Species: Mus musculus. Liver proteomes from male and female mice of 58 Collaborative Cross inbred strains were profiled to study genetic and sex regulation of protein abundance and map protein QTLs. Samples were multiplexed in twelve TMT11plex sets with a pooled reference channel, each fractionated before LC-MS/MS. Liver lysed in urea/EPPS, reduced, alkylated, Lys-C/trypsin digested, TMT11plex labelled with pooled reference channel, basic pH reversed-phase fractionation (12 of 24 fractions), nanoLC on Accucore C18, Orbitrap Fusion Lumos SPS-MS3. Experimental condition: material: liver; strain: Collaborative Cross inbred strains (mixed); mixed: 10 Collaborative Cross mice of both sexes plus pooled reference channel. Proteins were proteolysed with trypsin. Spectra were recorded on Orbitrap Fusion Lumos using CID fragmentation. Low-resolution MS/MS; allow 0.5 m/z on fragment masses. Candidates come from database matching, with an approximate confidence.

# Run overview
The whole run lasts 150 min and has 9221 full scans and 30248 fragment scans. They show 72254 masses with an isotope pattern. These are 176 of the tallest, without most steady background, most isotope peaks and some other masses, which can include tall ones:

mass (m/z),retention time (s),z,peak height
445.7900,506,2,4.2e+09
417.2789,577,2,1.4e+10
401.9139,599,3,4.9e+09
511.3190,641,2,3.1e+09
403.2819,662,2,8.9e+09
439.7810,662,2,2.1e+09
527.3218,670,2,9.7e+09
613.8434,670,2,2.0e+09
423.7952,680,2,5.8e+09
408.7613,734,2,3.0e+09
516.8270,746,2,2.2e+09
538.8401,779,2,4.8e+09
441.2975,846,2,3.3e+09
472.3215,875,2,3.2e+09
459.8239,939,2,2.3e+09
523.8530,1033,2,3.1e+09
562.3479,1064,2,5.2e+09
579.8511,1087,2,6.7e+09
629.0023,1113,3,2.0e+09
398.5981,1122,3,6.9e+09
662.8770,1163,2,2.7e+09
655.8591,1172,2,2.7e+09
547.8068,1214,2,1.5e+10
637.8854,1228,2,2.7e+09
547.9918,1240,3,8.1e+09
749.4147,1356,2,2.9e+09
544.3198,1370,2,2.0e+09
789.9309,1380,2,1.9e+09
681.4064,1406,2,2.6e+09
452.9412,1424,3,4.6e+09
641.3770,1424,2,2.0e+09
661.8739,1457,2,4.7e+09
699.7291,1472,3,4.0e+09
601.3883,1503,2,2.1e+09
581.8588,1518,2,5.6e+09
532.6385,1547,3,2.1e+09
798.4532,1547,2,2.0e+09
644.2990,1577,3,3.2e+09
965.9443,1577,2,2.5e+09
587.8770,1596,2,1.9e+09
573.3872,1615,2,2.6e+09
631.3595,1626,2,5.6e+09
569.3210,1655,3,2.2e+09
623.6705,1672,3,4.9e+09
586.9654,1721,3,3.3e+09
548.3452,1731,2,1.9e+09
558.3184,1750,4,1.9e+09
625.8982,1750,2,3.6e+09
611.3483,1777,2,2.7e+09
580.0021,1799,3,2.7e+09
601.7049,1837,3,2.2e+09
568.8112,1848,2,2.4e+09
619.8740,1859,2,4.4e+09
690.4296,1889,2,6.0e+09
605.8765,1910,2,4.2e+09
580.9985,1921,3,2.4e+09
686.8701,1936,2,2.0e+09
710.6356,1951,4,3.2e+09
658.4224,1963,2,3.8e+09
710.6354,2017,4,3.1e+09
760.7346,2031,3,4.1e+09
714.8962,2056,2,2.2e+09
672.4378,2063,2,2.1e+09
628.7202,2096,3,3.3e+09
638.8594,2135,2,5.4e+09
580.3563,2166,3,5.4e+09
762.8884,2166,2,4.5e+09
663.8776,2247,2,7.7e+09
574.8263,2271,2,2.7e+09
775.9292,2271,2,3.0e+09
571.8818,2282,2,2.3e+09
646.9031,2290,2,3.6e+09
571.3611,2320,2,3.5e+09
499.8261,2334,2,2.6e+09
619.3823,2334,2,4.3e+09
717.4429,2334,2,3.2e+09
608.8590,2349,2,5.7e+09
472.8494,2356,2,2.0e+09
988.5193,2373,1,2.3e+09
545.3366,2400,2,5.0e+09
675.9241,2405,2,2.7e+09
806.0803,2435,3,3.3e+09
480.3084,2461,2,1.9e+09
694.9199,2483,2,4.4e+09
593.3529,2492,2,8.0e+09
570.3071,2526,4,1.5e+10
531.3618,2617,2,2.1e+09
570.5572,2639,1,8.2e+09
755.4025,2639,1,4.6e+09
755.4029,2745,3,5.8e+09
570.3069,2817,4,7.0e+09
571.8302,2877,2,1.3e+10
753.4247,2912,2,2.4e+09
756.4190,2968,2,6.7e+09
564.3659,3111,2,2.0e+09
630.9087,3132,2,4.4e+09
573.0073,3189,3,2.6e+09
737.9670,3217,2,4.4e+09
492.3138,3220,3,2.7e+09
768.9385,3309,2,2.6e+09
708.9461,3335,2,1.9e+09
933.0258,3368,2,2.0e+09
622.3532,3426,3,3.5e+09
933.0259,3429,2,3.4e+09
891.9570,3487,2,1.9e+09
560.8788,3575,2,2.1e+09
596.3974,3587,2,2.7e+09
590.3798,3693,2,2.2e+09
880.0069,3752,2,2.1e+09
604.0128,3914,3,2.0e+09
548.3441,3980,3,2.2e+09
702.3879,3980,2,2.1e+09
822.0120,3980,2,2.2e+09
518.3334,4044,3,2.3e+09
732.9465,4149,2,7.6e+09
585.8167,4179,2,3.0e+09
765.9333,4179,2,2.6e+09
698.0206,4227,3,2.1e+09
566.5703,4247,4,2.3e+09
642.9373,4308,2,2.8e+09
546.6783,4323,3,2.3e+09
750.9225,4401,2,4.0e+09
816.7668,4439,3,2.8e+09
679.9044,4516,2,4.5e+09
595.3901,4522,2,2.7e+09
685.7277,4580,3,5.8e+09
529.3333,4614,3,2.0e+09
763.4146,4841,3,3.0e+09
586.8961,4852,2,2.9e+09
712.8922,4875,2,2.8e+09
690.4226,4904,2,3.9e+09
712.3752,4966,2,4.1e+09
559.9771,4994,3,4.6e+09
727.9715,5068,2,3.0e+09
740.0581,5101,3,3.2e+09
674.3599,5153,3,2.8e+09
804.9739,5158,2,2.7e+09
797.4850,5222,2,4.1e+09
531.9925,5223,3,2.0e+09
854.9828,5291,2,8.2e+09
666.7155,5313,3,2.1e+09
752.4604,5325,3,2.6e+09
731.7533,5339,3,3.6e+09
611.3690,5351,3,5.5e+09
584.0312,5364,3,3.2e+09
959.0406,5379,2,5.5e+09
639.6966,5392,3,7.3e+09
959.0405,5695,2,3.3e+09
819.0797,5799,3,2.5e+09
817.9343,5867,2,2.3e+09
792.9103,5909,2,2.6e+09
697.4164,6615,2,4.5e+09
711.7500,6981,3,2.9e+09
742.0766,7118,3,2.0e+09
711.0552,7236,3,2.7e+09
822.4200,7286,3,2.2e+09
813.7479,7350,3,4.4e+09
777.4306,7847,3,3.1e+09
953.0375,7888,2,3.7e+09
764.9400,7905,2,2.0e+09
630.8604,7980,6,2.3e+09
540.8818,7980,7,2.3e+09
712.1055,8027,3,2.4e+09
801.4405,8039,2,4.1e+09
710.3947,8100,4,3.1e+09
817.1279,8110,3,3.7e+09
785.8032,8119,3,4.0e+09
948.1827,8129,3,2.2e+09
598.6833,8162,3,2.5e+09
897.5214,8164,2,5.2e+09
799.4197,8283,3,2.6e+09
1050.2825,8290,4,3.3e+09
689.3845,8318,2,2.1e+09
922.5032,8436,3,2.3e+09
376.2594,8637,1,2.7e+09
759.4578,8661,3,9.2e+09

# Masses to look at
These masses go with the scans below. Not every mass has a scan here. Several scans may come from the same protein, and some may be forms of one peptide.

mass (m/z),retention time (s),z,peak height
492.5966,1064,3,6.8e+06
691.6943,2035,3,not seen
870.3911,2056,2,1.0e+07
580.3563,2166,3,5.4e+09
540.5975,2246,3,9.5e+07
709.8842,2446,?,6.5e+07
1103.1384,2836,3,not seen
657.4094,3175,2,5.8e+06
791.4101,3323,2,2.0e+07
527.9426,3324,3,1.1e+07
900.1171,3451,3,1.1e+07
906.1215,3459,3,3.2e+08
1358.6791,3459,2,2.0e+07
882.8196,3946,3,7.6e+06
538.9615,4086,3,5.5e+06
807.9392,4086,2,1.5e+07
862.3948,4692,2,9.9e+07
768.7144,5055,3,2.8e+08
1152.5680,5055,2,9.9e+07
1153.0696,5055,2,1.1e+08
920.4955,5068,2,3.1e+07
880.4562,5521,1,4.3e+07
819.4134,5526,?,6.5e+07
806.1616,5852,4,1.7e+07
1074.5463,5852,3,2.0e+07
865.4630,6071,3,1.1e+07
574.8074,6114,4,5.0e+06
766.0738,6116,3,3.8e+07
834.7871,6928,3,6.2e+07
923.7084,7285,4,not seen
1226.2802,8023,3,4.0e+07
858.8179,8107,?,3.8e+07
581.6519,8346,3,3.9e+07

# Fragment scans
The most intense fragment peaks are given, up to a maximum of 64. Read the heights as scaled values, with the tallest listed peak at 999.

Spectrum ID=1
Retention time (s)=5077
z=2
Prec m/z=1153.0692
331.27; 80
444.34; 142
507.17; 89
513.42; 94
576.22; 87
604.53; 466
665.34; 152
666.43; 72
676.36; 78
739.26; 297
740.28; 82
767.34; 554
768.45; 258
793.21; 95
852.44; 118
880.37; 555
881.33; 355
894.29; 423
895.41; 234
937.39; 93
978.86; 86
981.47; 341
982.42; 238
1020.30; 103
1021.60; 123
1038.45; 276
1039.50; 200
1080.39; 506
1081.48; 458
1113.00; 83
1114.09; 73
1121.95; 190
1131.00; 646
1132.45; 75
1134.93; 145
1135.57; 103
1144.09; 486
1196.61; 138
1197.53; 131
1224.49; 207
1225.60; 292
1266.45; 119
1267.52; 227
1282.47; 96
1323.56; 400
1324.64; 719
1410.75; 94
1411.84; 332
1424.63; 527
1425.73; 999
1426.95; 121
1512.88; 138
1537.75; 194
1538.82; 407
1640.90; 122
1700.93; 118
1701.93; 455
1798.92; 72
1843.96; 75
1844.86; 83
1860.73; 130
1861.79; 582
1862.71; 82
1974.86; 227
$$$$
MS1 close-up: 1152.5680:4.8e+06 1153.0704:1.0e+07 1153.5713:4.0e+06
Hits:
  (tmt)-TIC(cam)YITGWGETQGTFGAGR via the M+1 peak	0.55
  (tmt)-TIC(cam)YITGWGETQ(deam)GTFGAGR	0.40
Deamidation and a 13C precursor both add about 1 Da.
Source protein: Plasminogen (Plg, P20918)
Matched peaks (first sequence): b1+ 331.27 | b2+ 444.34 | y5+ 507.17 | a3+ 576.22 | y7+ 665.34 | y7+ iso1 666.43 | a4+ 739.26 | b4+ 767.34 | b4+ iso1 768.45 | y8+ 793.21 | a5+ 852.44 | b5+ 880.37 | b5+ iso1 881.33 | y9+ 894.29 | y9+ iso1 895.41 | b6+ 981.47 | b6+ iso1 982.42 | b7+ 1038.45 | b7+ iso1 1039.50 | y11+ 1080.39 | a8+ 1196.61 | b8+ 1224.49 | y12+ 1266.45 | y13+ 1323.56 | b10+ 1410.75 | y14+ 1424.63 | y15+ 1537.75 | y16+ 1700.93 | y17+ 1860.73

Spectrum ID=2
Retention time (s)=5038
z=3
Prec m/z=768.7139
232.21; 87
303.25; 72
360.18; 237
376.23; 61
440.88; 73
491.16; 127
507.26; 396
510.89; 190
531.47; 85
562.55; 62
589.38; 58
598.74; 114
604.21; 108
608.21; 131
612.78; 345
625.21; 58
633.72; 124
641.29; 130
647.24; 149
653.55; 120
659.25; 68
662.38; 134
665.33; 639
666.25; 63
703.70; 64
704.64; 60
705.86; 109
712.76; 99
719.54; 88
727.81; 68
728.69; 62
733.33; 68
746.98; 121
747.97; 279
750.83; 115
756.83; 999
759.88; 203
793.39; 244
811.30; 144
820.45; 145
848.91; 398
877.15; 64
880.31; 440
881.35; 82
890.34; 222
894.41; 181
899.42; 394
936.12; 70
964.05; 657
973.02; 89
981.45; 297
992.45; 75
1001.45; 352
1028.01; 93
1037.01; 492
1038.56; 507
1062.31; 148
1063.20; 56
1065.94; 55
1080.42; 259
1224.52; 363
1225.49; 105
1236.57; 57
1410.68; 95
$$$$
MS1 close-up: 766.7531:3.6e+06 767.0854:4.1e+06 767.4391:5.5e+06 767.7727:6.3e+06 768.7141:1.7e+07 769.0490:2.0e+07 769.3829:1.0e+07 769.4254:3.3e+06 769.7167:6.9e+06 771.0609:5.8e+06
Hits:
  (tmt)-TIC(cam)YITGWGETQGTFGAGR	0.99
Source protein: Plasminogen (Plg, P20918)
Matched peaks: y2+ 232.21 | y4+ 360.18 | b5++ 440.88 | y5+ 507.26 | b3+ 604.21 | y6+ 608.21 | b8++ 612.78 | y12++ 633.72 | b9++ 641.29 | y7-H2O+ 647.24 | y13++ 662.38 | y7+ 665.33 | y7+ iso1 666.25 | b10++ 705.86 | y14++ 712.76 | b11++ 756.83 | y8+ 793.39 | b12-H2O++ 811.30 | b12++ 820.45 | b13++ 848.91 | b14-H2O++ 890.34 | y9+ 894.41 | b14++ 899.42 | b15-H2O++ 964.05 | b15++ 973.02 | b6+ 981.45 | b16-H2O++ 992.45 | b16++ 1001.45 | b17-H2O++ 1028.01 | b17++ 1037.01 | b7+ 1038.56 | y11+ 1080.42 | b8+ 1224.52 | b8+ iso1 1225.49 | b10+ 1410.68

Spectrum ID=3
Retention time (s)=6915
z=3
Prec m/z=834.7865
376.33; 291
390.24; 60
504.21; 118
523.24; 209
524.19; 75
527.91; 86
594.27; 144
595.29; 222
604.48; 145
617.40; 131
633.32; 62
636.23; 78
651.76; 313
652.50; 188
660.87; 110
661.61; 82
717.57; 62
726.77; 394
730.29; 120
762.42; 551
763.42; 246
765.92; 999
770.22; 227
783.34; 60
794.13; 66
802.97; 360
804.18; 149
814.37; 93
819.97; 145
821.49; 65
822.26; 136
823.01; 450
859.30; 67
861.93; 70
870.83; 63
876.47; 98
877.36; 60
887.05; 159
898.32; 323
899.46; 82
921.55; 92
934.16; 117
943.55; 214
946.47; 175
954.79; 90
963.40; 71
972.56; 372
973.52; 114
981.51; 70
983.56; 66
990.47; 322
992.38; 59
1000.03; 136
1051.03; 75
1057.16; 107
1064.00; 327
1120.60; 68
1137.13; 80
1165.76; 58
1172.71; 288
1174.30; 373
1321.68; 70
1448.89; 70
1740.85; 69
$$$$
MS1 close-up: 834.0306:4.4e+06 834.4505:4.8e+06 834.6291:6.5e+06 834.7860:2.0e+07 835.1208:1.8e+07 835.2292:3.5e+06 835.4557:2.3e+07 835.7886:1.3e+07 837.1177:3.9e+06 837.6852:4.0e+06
Hits:
  (tmt)-C(cam)FVFDRPTYDIELLQK(tmt)	0.99
Source protein: Predicted gene, EG634650 (Gbp11, Q2TA93)
Matched peaks: y1+ 376.33 | b1+ 390.24 | y2+ 504.21 | b6++ 527.91 | y3+ 617.40 | b3+ 636.23 | y4+ 730.29 | b10++ 765.92 | b4+ 783.34 | y11-H2O++ 794.13 | y11++ 802.97 | b11++ 822.26 | y5+ 859.30 | b12++ 887.05 | b5+ 898.32 | b5+ iso1 899.46 | y13++ 934.16 | b13++ 943.55 | y6+ 972.56 | y6+ iso1 973.52 | y14++ 983.56 | b14++ 1000.03 | y15++ 1057.16 | b15++ 1064.00 | y10+ 1448.89

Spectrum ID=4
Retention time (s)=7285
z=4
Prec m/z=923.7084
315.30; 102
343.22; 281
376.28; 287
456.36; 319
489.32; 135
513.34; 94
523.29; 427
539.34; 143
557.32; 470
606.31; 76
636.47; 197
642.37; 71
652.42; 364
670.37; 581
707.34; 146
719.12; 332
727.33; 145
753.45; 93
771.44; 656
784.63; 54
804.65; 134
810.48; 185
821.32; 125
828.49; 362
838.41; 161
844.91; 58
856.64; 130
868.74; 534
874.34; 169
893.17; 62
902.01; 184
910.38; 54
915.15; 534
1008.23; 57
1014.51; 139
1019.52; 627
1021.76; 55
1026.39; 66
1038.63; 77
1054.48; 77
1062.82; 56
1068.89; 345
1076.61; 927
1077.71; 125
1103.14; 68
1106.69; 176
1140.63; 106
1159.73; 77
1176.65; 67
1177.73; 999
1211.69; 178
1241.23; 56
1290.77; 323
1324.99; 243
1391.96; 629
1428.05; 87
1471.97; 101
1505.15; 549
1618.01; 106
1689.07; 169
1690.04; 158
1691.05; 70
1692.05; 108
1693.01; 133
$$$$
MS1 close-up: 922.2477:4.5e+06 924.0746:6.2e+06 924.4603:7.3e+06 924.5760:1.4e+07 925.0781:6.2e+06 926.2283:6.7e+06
Hits:
  (tmt)-C(cam)NLEIIDHIVGNQPDQEM(ox)QSASEWYLK(tmt)	0.90
Source protein: 4-hydroxyphenylpyruvate dioxygenase (Hpd, P49429)
Matched peaks: y1+ 376.28 | y2+ 489.32 | y3+ 652.42 | b10++ 719.12 | b12++ 804.65 | y4+ 838.41 | b13++ 868.74 | b16++ 1038.63 | y6+ 1054.48 | b17++ 1103.14 | b18++ 1176.65 | y18++ 1177.73 | b23++ 1428.05

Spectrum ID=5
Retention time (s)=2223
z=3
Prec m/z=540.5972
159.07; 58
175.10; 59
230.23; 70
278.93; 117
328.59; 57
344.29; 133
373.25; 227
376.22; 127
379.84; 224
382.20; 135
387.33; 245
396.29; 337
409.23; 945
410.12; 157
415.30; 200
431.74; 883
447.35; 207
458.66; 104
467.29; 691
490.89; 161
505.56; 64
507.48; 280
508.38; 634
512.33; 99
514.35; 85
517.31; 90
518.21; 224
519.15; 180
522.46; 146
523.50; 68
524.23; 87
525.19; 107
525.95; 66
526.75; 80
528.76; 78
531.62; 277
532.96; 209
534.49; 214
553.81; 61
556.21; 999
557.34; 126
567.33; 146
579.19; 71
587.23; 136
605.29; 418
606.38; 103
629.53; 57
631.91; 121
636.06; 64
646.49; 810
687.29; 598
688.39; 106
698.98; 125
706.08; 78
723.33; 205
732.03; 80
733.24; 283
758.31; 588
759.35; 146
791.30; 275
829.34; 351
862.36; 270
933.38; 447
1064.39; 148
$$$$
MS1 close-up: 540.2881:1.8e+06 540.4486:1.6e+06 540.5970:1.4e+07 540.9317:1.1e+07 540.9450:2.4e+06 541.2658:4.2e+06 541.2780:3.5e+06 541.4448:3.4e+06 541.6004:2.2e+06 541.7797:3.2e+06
Hits:
  (tmt)-C(cam)QSWAAMFPHR	0.99
Source protein: Plasminogen (Plg, P20918)
Matched peaks: Imm-W 159.07 | y1+ 175.10 | y5++ 344.29 | y6++ 379.84 | b4++ 396.29 | y3+ 409.23 | y3+ iso1 410.12 | y7++ 415.30 | b5++ 431.74 | b6++ 467.29 | y8++ 508.38 | b2+ 518.21 | b7++ 532.96 | p-H2O+++ 534.49 | y4+ 556.21 | y4+ iso1 557.34 | b3-H2O+ 587.23 | b3+ 605.29 | y5+ 687.29 | y5+ iso1 688.39 | b10++ 723.33 | y6+ 758.31 | y6+ iso1 759.35 | b4+ 791.30 | y7+ 829.34 | b5+ 862.36 | b6+ 933.38 | b7+ 1064.39

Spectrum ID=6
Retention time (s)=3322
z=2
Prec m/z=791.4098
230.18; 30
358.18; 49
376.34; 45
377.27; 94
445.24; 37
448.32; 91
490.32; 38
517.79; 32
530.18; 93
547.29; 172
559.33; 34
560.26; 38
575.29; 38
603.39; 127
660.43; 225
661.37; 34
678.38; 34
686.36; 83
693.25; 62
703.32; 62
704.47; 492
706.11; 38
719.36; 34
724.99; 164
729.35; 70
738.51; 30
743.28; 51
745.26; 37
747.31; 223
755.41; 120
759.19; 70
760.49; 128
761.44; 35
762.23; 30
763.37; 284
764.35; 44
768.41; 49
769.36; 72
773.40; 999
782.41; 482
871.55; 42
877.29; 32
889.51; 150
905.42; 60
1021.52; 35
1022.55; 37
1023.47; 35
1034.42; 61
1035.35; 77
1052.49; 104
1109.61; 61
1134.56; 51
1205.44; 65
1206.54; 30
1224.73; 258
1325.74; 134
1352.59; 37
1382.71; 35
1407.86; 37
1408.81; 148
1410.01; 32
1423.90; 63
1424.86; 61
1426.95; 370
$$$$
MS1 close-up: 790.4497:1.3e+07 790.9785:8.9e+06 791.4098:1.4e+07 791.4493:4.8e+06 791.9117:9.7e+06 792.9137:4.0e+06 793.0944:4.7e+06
Hits:
  (tmt)-FAVLQTYGDTTH	0.99
Source protein: 4-hydroxyphenylpyruvate dioxygenase (Hpd, P49429)
Matched peaks: y3+ 358.18 | b1+ 377.27 | b2+ 448.32 | y5+ 530.18 | b3+ 547.29 | y11++ 603.39 | b4+ 660.43 | b4+ iso1 661.37 | y6+ 693.25 | a5+ 760.49 | p-H2O++ 782.41 | b6-H2O+ 871.55 | b6+ 889.51 | y8-NH3+ 905.42 | b7+ 1052.49 | b8+ 1109.61 | y10+ 1134.56 | b9+ 1224.73 | b10+ 1325.74 | b11-H2O+ 1408.81 | b11-H2O+ iso1 1410.01

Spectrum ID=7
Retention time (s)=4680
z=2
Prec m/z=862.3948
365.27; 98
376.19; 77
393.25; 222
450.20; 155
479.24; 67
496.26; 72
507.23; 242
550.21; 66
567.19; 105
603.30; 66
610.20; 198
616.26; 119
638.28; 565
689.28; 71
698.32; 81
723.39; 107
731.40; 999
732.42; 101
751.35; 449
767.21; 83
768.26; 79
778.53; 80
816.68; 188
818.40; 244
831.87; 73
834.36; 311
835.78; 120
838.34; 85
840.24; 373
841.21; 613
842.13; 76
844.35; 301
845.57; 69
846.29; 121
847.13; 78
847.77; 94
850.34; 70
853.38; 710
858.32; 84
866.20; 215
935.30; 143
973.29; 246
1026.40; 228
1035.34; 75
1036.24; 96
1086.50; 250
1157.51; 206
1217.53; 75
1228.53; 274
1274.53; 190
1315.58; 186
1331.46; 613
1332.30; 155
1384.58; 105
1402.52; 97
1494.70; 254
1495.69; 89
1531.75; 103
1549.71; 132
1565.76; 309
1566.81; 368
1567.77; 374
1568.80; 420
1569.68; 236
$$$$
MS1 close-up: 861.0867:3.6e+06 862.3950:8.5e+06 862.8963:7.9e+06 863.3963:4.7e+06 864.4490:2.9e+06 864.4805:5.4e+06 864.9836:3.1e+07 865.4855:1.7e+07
Hits:
  (tmt)-YGGMLDC(cam)MASSFR	0.99
Source protein: Solute carrier family 25 member 45 (Slc25a45, Q8CFJ7)
Matched peaks: a1+ 365.27 | b1+ 393.25 | b2+ 450.20 | y4+ 496.26 | b3+ 507.23 | y5-NH3+ 550.21 | y5+ 567.19 | a4+ 610.20 | b4+ 638.28 | y6+ 698.32 | a5+ 723.39 | b5+ 751.35 | a6+ 838.34 | p-H2O++ 853.38 | y7+ 858.32 | y8+ 973.29 | b7+ 1026.40 | y9+ 1086.50 | b8+ 1157.51 | y10+ 1217.53 | b9+ 1228.53 | y11+ 1274.53 | b10+ 1315.58 | y12+ 1331.46 | y12+ iso1 1332.30 | b11-H2O+ 1384.58 | b11+ 1402.52 | b12+ 1549.71

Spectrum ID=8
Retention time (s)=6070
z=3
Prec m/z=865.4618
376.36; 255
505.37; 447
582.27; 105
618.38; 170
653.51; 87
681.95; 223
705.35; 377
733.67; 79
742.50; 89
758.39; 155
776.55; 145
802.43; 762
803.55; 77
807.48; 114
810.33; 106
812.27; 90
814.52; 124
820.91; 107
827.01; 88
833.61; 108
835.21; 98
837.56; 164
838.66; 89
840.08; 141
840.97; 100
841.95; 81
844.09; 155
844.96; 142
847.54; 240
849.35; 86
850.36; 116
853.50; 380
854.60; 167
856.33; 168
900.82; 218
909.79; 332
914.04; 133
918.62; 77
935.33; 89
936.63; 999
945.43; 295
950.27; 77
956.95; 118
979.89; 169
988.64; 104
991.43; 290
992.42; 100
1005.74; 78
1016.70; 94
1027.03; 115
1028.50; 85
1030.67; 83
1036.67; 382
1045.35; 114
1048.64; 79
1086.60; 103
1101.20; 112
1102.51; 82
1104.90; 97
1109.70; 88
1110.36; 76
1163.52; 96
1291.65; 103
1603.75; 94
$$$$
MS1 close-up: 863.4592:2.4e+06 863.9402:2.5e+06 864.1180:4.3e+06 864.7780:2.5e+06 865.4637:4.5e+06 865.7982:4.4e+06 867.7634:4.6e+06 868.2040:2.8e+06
Hits:
  (tmt)-DNISVEEFQAQINTASLEK(tmt)	0.99
Source protein: Phosphatidylinositol 3,4,5-trisphosphate-dependent Rac exchanger 2 protein (Prex2, Q3LAC4)
Matched peaks: y1+ 376.36 | y2+ 505.37 | y3+ 618.38 | b10++ 681.95 | y4+ 705.35 | b5+ 758.39 | y5+ 776.55 | b12++ 802.43 | b14++ 909.79 | b15-H2O++ 936.63 | b15++ 945.43 | y7+ 991.43 | y7+ iso1 992.42 | b17-H2O++ 1036.67 | y8-H2O+ 1086.60 | b18-H2O++ 1101.20 | b18++ 1110.36 | b8+ 1163.52 | b9+ 1291.65 | b12+ 1603.75

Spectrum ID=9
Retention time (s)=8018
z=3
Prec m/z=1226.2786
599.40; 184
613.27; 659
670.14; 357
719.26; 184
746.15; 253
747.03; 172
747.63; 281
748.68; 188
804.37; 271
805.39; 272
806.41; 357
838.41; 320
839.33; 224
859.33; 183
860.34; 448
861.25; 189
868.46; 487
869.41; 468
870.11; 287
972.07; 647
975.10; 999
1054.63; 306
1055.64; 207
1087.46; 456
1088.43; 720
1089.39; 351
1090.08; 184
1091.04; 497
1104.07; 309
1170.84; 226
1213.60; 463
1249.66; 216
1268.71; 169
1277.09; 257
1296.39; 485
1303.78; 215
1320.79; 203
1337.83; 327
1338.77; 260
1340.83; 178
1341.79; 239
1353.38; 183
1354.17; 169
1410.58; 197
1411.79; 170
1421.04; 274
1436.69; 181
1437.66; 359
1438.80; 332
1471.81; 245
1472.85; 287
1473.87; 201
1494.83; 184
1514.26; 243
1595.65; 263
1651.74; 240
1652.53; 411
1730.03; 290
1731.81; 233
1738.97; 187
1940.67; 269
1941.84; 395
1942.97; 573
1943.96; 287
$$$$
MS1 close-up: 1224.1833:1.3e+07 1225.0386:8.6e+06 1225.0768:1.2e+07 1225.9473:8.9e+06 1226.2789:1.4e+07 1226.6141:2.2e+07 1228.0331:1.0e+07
Hits:
  (tmt)-C(cam)NLEIIDHIVGNQPDQEMQSASEWYLK(tmt) via the M+1 peak	0.70
Source protein: 4-hydroxyphenylpyruvate dioxygenase (Hpd, P49429), if the peptide is right
Matched peaks: b8++ 613.27 | b10++ 719.26 | b4+ 746.15 | b11++ 747.63 | b12++ 804.37 | y4+ 838.41 | b5+ 859.33 | b13++ 868.46 | y6+ 1054.63 | y6+ iso1 1055.64 | b7+ 1087.46 | b9+ 1337.83 | b9+ iso1 1338.77 | y9+ 1340.83 | b23-H2O++ 1410.58 | b10+ 1436.69 | y10+ 1471.81 | y14+ 1940.67 | y14+ iso1 1941.84

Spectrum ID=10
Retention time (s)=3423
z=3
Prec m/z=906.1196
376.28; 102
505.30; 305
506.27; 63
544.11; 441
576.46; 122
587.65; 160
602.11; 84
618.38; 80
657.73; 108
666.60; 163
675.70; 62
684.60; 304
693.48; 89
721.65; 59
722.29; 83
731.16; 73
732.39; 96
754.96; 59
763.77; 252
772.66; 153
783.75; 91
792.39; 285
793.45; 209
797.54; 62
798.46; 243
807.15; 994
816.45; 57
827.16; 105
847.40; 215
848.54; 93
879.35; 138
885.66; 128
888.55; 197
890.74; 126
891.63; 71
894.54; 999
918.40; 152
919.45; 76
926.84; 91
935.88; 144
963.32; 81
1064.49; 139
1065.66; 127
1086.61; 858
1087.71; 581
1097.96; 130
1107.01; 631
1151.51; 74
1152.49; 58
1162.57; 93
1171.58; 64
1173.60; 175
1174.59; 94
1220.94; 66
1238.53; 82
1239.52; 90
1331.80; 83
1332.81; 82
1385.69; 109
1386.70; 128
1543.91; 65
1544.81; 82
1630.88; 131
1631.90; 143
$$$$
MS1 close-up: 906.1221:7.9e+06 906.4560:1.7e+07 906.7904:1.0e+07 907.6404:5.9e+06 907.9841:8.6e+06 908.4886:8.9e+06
Hits:
  (tmt)-FDSNVSGQSSFGTSPAADNIEK(tmt)	0.99
Source protein: OCIA domain-containing protein 1 (Ociad1, Q9CRD0)
Matched peaks: y1+ 376.28 | y2+ 505.30 | y2+ iso1 506.27 | y8++ 544.11 | b9++ 576.46 | y3+ 618.38 | y11++ 666.60 | b11-H2O++ 684.60 | b11++ 693.48 | b12++ 722.29 | y4+ 732.39 | b13++ 772.66 | y13++ 783.75 | b5+ 792.39 | b14-H2O++ 807.15 | y14++ 827.16 | y5+ 847.40 | y5+ iso1 848.54 | b6+ 879.35 | y6+ or b7-H2O+ 918.40 | b17++ 935.88 | y17++ 963.32 | b8+ 1064.49 | y8+ 1086.61 | y8+ iso1 1087.71 | b20++ 1107.01 | b9+ 1151.51 | b9+ iso1 1152.49 | y9+ 1173.60 | y9+ iso1 1174.59 | b10+ 1238.53 | y11+ 1331.80 | y11+ iso1 1332.81 | b11+ 1385.69 | b14+ 1630.88 | b14+ iso1 1631.90

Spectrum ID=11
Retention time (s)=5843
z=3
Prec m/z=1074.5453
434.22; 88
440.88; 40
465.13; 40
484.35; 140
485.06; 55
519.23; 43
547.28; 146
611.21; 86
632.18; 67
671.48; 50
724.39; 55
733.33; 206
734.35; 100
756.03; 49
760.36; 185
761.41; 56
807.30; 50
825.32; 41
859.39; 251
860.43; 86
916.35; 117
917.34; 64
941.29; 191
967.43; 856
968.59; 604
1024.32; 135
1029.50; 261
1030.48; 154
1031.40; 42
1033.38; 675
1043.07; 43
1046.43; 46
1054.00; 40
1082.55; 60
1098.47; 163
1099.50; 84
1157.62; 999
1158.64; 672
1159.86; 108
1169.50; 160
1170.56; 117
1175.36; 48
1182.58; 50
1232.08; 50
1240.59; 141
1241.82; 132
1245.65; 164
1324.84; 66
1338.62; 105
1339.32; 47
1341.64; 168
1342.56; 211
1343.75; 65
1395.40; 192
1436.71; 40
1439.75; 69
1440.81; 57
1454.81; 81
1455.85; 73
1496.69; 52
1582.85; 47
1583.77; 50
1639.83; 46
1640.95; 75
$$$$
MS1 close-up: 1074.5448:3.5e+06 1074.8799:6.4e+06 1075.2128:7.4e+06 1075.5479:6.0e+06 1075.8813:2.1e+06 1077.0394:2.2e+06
Hits:
  (tmt)-C(cam)ELQVGLQPGQAEQLTASDPHWLTTGR	0.99
Source protein: Damage-control phosphatase ARMT1 (Armt1, A6H630)
Matched peaks: y4+ 434.22 | y8++ 484.35 | b2+ 519.23 | y5+ 547.28 | b3+ 632.18 | y12++ 671.48 | y6+ 733.33 | y6+ iso1 734.35 | b4+ 760.36 | b4+ iso1 761.41 | b5+ 859.39 | b5+ iso1 860.43 | b6+ 916.35 | b6+ iso1 917.34 | b15++ 941.29 | y8+ 967.43 | y8+ iso1 968.59 | b7+ 1029.50 | b7+ iso1 1030.48 | y19++ 1033.38 | y9+ 1082.55 | b8+ 1157.62 | b8+ iso1 1158.64 | y10+ 1169.50 | y10+ iso1 1170.56 | y22++ 1182.58 | y23++ 1232.08 | y11+ 1240.59 | b22++ 1338.62 | y12+ 1341.64 | b11+ 1439.75 | b11+ iso1 1440.81 | y13+ 1454.81 | y13+ iso1 1455.85 | y14+ 1582.85 | y14+ iso1 1583.77 | b13+ 1639.83

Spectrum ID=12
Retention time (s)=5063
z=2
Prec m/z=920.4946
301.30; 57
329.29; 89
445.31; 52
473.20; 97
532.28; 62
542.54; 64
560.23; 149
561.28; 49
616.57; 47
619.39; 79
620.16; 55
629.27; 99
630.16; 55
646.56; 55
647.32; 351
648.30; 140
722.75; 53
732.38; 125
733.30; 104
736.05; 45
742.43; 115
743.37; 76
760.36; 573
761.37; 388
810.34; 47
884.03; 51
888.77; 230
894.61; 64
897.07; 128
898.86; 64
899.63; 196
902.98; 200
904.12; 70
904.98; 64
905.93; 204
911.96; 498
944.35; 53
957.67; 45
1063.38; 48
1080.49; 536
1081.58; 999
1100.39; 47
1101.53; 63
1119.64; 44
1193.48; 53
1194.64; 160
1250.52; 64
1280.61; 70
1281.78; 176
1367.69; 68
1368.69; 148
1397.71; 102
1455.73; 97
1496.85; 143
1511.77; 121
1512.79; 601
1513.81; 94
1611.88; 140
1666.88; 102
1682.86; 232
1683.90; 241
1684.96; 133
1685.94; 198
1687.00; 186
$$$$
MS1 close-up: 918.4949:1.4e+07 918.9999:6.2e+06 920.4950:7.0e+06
Hits:
  (tmt)-VGSSSLPSSSMFVLGR	0.90
Source protein: Nuclear pore complex protein Nup153 (Nup153, E9Q3G8)
Matched peaks: a1+ 301.30 | b1+ 329.29 | a3+ 445.31 | b3+ 473.20 | a4+ 532.28 | b4+ 560.23 | b4+ iso1 561.28 | a5+ 619.39 | b5-H2O+ 629.27 | b5+ 647.32 | b5+ iso1 648.30 | a6+ 732.38 | b6-H2O+ 742.43 | b6+ 760.36 | b8+ 944.35 | y10-NH3+ 1063.38 | y10+ 1080.49 | b10-H2O+ 1100.39 | b10-NH3+ 1101.53 | y11+ 1193.48 | y12+ 1280.61 | y13+ 1367.69 | a12+ 1368.69 | y15+ 1511.77

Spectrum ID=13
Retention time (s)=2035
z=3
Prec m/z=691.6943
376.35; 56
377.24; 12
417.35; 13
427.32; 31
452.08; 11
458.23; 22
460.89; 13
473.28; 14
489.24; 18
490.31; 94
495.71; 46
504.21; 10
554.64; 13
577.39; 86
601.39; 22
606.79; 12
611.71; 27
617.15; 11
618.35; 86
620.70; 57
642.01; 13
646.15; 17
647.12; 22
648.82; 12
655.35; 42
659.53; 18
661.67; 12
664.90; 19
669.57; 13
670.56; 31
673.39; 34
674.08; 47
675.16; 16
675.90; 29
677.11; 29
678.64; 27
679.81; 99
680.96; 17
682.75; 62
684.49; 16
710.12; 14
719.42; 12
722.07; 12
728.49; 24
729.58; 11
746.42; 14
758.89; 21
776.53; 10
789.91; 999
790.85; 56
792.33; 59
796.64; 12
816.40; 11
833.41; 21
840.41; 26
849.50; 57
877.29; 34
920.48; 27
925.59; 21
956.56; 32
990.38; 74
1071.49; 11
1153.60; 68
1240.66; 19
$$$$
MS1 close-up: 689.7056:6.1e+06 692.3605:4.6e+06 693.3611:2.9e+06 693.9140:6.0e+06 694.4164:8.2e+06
Hits:
  (tmt)-AADQFDLYSSQQNK(tmt)	0.99
Source protein: UPF0461 protein C5orf24 homolog (Q80X32)
Matched peaks: y1+ 376.35 | y1+ iso1 377.24 | y2+ 490.31 | b7++ 495.71 | b8++ 577.39 | y3-NH3+ 601.39 | y3+ 618.35 | b9++ 620.70 | b10-H2O++ 655.35 | b12++ 792.33 | y5+ 833.41 | b13-H2O++ 840.41 | b6+ 877.29 | y6+ 920.48 | b7+ 990.38 | b8+ 1153.60

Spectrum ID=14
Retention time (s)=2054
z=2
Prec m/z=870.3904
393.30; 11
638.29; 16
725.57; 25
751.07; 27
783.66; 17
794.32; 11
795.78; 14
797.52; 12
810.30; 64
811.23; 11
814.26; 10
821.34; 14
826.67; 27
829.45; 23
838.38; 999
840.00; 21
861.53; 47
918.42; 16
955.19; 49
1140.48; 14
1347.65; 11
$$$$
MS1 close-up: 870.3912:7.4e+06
Hits:
  (tmt)-YGGMLDC(cam)M(ox)ASSFR	0.85
Source protein: Solute carrier family 25 member 45 (Slc25a45, Q8CFJ7)
Matched peaks: b1+ 393.30 | b4+ 638.29 | a6+ 838.38 | p-H2O++ 861.53

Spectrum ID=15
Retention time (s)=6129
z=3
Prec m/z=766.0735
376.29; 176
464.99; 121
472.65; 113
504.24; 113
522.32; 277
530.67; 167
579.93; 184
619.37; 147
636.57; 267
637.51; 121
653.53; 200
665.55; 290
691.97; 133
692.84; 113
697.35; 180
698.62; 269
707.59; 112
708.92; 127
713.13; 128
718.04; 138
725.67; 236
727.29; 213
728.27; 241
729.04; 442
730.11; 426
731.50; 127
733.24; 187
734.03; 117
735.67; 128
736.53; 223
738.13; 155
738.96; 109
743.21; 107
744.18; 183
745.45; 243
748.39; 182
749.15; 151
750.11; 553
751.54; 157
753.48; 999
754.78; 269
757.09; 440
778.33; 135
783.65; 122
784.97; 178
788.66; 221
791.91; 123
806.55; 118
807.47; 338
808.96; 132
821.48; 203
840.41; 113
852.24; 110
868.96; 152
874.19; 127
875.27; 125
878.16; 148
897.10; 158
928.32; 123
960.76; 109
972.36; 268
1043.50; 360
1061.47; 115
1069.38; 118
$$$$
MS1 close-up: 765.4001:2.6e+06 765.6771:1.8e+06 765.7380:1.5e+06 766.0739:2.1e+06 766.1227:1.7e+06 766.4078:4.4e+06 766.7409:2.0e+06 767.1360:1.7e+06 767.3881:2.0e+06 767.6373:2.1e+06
Hits:
  LPTETLQELLDVHAAC(cam)EK(tmt)	0.99
Source protein: Predicted gene, EG634650 (Gbp11, Q2TA93)
Matched peaks: y1+ 376.29 | y9++ 636.57 | y3+ 665.55 | y4+ 736.53 | b13++ 745.45 | b7+ 783.65 | y5+ 807.47 | y12++ 821.48 | y13++ 878.16 | y7+ or y16++ 1043.50

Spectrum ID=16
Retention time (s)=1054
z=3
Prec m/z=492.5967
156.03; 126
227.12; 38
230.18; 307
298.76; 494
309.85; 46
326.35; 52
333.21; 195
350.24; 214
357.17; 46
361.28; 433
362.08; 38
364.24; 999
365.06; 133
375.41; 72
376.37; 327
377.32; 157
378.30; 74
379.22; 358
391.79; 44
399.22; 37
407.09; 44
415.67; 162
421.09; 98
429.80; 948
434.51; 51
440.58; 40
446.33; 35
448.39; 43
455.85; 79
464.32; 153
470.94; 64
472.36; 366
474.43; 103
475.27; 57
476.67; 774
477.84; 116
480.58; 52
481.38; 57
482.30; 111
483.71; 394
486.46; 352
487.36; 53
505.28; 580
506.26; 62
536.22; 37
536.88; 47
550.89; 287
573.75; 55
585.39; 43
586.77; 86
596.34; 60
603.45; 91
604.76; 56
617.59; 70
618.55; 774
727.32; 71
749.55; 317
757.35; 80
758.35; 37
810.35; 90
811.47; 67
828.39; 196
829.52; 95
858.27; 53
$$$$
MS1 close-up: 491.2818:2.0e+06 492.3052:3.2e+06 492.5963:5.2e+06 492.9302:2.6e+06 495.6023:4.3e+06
Hits:
  (tmt)-DHNMMLEK(tmt)	0.99
Source protein: Predicted gene, EG634650 (Gbp11, Q2TA93)
Matched peaks: b3++ 298.76 | y3++ 309.85 | b4++ 364.24 | y4++ 375.41 | y1+ 376.37 | b5++ 429.80 | b2-H2O+ 464.32 | b2+ 482.30 | b6++ 486.46 | y2+ 505.28 | y2+ iso1 506.26 | b7++ 550.89 | b3+ 596.34 | y3+ 618.55 | b4+ 727.32 | y4+ 749.55

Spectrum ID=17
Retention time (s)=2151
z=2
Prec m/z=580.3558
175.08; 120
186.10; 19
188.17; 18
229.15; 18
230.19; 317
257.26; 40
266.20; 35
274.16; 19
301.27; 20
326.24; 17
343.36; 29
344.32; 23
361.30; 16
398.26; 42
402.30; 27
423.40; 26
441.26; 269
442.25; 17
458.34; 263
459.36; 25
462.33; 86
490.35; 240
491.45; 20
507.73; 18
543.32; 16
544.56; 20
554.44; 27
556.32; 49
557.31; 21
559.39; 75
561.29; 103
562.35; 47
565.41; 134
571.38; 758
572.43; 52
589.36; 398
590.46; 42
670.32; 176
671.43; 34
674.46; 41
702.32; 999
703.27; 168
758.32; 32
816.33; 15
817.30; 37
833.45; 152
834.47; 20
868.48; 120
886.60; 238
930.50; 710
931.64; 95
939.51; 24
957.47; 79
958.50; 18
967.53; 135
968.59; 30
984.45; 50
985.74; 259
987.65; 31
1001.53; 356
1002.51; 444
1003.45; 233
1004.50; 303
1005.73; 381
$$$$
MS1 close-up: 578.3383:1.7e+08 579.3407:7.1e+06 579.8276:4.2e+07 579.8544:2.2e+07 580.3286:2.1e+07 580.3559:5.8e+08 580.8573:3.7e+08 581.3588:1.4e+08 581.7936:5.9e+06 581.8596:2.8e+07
Hits:
  (tmt)-PYVLPSVR	0.90
Matched peaks: y1+ 175.08 | y2-NH3+ 257.26 | y2+ 274.16 | y3-H2O+ 343.36 | y3+ 361.30 | y4-NH3+ 441.26 | y4-NH3+ iso1 442.25 | y4+ 458.34 | y4+ iso1 459.36 | a2+ 462.33 | b2+ 490.35 | b2+ iso1 491.45 | y5-NH3+ 554.44 | a3+ 561.29 | b3+ 589.36 | b3+ iso1 590.46 | y6+ 670.32 | y6+ iso1 671.43 | a4+ 674.46 | b4+ 702.32 | b4+ iso1 703.27 | y7+ 833.45 | y7+ iso1 834.47 | b6-H2O+ 868.48 | b6+ 886.60 | b7-H2O+ 967.53 | b7-H2O+ iso1 968.59 | b7+ 985.74

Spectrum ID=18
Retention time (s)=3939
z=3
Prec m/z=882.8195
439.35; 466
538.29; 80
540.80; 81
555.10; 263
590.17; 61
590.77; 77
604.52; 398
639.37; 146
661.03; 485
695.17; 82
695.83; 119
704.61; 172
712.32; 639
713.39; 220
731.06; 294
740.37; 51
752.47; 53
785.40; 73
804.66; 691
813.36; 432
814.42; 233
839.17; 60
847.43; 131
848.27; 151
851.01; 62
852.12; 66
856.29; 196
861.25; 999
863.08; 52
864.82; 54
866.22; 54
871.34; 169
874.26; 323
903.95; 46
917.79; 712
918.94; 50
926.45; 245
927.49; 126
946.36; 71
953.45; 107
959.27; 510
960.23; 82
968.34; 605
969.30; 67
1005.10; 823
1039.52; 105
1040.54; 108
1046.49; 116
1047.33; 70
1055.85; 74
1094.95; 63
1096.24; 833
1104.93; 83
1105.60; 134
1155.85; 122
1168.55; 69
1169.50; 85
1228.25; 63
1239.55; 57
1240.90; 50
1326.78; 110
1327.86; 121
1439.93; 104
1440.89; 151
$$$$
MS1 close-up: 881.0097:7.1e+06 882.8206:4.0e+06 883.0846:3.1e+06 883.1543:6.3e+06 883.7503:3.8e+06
Hits:
  (tmt)-AETQSQPHVLSAELLTPGVQGVR	0.99
Source protein: Sickle tail protein (Skt, A2AQ25)
Matched peaks: b8++ 555.10 | b9++ 604.52 | b10++ 661.03 | y7-NH3+ or b11-H2O++ 695.17 | b11++ 704.61 | y7+ 712.32 | y7+ iso1 713.39 | b12-H2O++ 731.06 | b13++ 804.66 | y8+ 813.36 | y8+ iso1 814.42 | b6-H2O+ 856.29 | b14++ 861.25 | b6+ 874.26 | b15++ 917.79 | y9+ 926.45 | y9+ iso1 927.49 | b7-H2O+ 953.45 | b16++ 968.34 | y10+ 1039.52 | y11+ 1168.55 | y12+ 1239.55 | y13+ 1326.78 | y14+ 1439.93

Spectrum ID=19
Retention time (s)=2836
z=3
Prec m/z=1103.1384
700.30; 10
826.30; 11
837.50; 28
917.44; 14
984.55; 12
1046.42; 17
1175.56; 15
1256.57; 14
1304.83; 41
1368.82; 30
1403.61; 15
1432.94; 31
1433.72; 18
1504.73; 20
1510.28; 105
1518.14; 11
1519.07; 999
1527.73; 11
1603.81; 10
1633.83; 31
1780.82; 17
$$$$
Hits:
  (tmt)-ENGEEEEEEEAEFGEEDLFHQQGDPR	0.99
Source protein: Lamin-B2 (Lmnb2, P21619)
Matched peaks: y7+ 837.50 | y8+ 984.55 | b8+ 1175.56 | b20++ 1304.83 | b21++ 1368.82 | b22++ 1432.94 | b11+ 1504.73 | b24++ 1519.07 | y13+ 1527.73 | b12+ 1633.83 | b13+ 1780.82

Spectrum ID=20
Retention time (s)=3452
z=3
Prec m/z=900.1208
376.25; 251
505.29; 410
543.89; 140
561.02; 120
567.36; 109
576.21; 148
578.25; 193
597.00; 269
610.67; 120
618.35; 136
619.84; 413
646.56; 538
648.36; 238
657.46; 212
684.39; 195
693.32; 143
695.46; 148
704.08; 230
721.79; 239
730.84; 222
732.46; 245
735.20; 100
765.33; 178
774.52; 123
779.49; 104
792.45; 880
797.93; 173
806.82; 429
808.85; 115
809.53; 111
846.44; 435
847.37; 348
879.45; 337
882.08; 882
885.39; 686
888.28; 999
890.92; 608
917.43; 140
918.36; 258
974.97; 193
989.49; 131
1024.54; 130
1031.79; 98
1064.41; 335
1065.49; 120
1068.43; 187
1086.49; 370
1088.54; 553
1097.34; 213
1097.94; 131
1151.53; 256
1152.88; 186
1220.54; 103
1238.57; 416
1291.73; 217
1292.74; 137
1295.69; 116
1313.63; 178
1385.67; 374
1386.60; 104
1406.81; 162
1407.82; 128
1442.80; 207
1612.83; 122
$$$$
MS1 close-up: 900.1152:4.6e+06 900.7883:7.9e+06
Compared with scan 10, the neutral mass is about 18.00 Da lighter. Shared peaks include that scan's b10+, b11+, y1+, y2+, y3+, y4+, y8+ and y8++. Shifted by that mass, divided by the ion's charge: that scan's b14+ to 1612.83, y11+ to 1313.63, y11++ to 657.46, y13++ to 774.52.
Hits:
  (tmt)-FDSNVSGQSSFGTS(-h2o)PAADNIEK(tmt)	0.70
  (tmt)-FDSNVSGQSSFGT(-h2o)SPAADNIEK(tmt)	0.20
The doubt is over which residue is modified.
Source protein: OCIA domain-containing protein 1 (Ociad1, Q9CRD0)
Matched peaks (first sequence): y1+ 376.25 | y2+ 505.29 | y8++ 543.89 | y9++ 578.25 | y3+ 618.35 | b10++ 619.84 | y11-H2O++ 648.36 | y11++ 657.46 | b11-H2O++ 684.39 | b4+ or b11++ 693.32 | b12++ 721.79 | y12++ 730.84 | y4+ 732.46 | y13-H2O++ 765.33 | y13++ 774.52 | b5+ 792.45 | b14-H2O++ 797.93 | b14++ 806.82 | y14-H2O++ 808.85 | b15-H2O++ 846.44 | b6+ 879.45 | y15++ 882.08 | b16++ 890.92 | b17-H2O++ 917.43 | y6+ or b7-H2O+ 918.36 | b18-H2O++ 974.97 | y7+ 989.49 | b8+ 1064.41 | b8+ iso1 1065.49 | y8+ 1086.49 | b20-H2O++ 1088.54 | b9+ 1151.53 | b10-H2O+ 1220.54 | b10+ 1238.57 | y11-H2O+ 1295.69 | y11+ 1313.63 | b11+ 1385.67 | b11+ iso1 1386.60 | b14+ 1612.83

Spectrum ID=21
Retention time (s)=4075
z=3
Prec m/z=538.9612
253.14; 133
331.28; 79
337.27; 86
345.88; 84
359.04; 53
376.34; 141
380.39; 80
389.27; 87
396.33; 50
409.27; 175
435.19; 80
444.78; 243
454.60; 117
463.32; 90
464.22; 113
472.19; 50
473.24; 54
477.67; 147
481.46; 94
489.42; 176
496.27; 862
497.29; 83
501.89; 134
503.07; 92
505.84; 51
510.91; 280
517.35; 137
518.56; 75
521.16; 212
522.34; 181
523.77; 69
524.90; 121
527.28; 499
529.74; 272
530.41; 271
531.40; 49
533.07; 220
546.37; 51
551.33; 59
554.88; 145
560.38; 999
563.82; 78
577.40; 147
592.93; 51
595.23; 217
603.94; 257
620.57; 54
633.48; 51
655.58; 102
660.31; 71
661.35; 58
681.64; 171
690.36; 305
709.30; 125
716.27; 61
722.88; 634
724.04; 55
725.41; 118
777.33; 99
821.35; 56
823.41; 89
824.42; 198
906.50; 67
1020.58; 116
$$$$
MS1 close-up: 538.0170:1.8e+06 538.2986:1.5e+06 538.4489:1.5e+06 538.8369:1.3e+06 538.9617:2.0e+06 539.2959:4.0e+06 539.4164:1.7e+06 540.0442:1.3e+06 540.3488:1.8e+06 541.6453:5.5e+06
Hits:
  (tmt)-IYALSENVSSFR	0.99
Source protein: UV radiation resistance-associated protein (Uvrag, Q8K245)
Matched peaks: y3+ 409.27 | b6-H2O++ 444.78 | y8++ 463.32 | y4+ 496.27 | y4+ iso1 497.29 | b7-H2O++ 501.89 | b7++ or y9-H2O++ 510.91 | p-H2O+++ 533.07 | y10-H2O++ 546.37 | b8-H2O++ 551.33 | b8++ 560.38 | b3+ 577.40 | b9++ 603.94 | b4+ 690.36 | y6+ 709.30 | b5+ 777.33 | y7-NH3+ 821.35 | b6+ 906.50 | b7+ 1020.58

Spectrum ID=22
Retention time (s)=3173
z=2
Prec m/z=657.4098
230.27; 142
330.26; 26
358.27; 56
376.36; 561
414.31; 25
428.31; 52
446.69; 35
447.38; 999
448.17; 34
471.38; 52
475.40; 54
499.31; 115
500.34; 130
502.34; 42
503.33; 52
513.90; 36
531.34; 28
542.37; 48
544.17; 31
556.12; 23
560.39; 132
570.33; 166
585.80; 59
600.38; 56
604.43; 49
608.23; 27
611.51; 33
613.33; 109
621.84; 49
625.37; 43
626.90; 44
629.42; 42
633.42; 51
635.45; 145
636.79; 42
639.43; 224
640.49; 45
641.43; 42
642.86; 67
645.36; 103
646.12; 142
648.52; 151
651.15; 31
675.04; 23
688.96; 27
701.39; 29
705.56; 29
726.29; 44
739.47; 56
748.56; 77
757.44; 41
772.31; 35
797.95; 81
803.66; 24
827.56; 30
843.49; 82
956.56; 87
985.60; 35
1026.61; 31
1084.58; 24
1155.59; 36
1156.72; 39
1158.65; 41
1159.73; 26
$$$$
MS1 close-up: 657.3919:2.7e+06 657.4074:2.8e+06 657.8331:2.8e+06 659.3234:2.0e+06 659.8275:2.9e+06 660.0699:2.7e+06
Hits:
  (tmt)-QLAALTQAIR	0.90
Source protein: Sickle tail protein (Skt, A2AQ25)
Matched peaks: a1+ 330.26 | b1+ 358.27 | b2+ 471.38 | b3+ 542.37 | y5-H2O+ 570.33 | b4+ 613.33 | p-H2O++ 648.52 | y6+ 701.39 | y7+ 772.31 | b6+ 827.56 | y8+ 843.49 | y9+ 956.56 | b8+ 1026.61

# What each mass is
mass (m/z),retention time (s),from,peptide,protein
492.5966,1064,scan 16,(tmt)-DHNMMLEK(tmt),Gbp11
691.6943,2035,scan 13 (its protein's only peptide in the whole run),(tmt)-AADQFDLYSSQQNK(tmt),UPF0461 protein C5orf24 homolog (Q80X32) (rests on one peptide)
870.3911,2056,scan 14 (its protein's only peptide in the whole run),(tmt)-YGGMLDC(cam)M(ox)ASSFR,Slc25a45 (rests on one peptide)
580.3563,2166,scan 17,(tmt)-PYVLPSVR,-
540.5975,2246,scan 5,(tmt)-C(cam)QSWAAMFPHR,Plg
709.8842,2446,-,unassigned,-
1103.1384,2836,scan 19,(tmt)-ENGEEEEEEEAEFGEEDLFHQQGDPR,Lmnb2
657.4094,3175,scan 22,(tmt)-QLAALTQAIR,Skt
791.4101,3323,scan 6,(tmt)-FAVLQTYGDTTH,Hpd
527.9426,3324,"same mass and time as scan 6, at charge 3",(tmt)-FAVLQTYGDTTH,Hpd
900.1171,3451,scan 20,(tmt)-FDSNVSGQSSFGTS(-h2o)PAADNIEK(tmt) (site uncertain),Ociad1
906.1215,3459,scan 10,(tmt)-FDSNVSGQSSFGTSPAADNIEK(tmt),Ociad1
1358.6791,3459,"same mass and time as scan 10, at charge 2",(tmt)-FDSNVSGQSSFGTSPAADNIEK(tmt),Ociad1
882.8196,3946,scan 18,(tmt)-AETQSQPHVLSAELLTPGVQGVR,Skt
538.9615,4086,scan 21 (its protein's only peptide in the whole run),(tmt)-IYALSENVSSFR,Uvrag (rests on one peptide)
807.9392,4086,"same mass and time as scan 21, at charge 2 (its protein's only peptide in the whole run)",(tmt)-IYALSENVSSFR,Uvrag (rests on one peptide)
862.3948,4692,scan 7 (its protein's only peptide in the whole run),(tmt)-YGGMLDC(cam)MASSFR,Slc25a45 (rests on one peptide)
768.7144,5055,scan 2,(tmt)-TIC(cam)YITGWGETQGTFGAGR,Plg
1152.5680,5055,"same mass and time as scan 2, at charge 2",(tmt)-TIC(cam)YITGWGETQGTFGAGR,Plg
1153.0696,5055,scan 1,(tmt)-TIC(cam)YITGWGETQGTFGAGR via the M+1 peak (uncertain),Plg
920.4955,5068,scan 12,(tmt)-VGSSSLPSSSMFVLGR,Nup153
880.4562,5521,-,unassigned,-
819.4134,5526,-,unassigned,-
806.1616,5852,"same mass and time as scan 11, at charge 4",(tmt)-C(cam)ELQVGLQPGQAEQLTASDPHWLTTGR,Armt1
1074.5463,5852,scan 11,(tmt)-C(cam)ELQVGLQPGQAEQLTASDPHWLTTGR,Armt1
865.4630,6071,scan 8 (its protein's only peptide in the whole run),(tmt)-DNISVEEFQAQINTASLEK(tmt),Prex2 (rests on one peptide)
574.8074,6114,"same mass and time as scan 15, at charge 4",LPTETLQELLDVHAAC(cam)EK(tmt),Gbp11
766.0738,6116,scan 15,LPTETLQELLDVHAAC(cam)EK(tmt),Gbp11
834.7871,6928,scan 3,(tmt)-C(cam)FVFDRPTYDIELLQK(tmt),Gbp11
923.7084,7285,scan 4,(tmt)-C(cam)NLEIIDHIVGNQPDQEM(ox)QSASEWYLK(tmt),Hpd
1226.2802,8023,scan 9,(tmt)-C(cam)NLEIIDHIVGNQPDQEMQSASEWYLK(tmt) via the M+1 peak (uncertain),"Hpd, if the peptide is right"
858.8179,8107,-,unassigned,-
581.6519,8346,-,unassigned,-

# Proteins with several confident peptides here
- Scans 1, 2 and 5: 2 peptides of Plasminogen (Plg, P20918). These scans cover residues 398-408 and 699-717 of its 812 residues.
- Scans 3, 15 and 16: 3 peptides of Predicted gene, EG634650 (Gbp11, Q2TA93). These scans cover residues 231-246, 342-359 and 540-547 of its 619 residues.
- Scans 4 and 6: 2 peptides of 4-hydroxyphenylpyruvate dioxygenase (Hpd, P49429). These scans cover residues 133-144 and 176-202 of its 393 residues. Scan 9 may belong here too.
- Scans 18 and 22: 2 peptides of Sickle tail protein (Skt, A2AQ25). These scans cover residues 1520-1542 and 1583-1592 of its 1946 residues.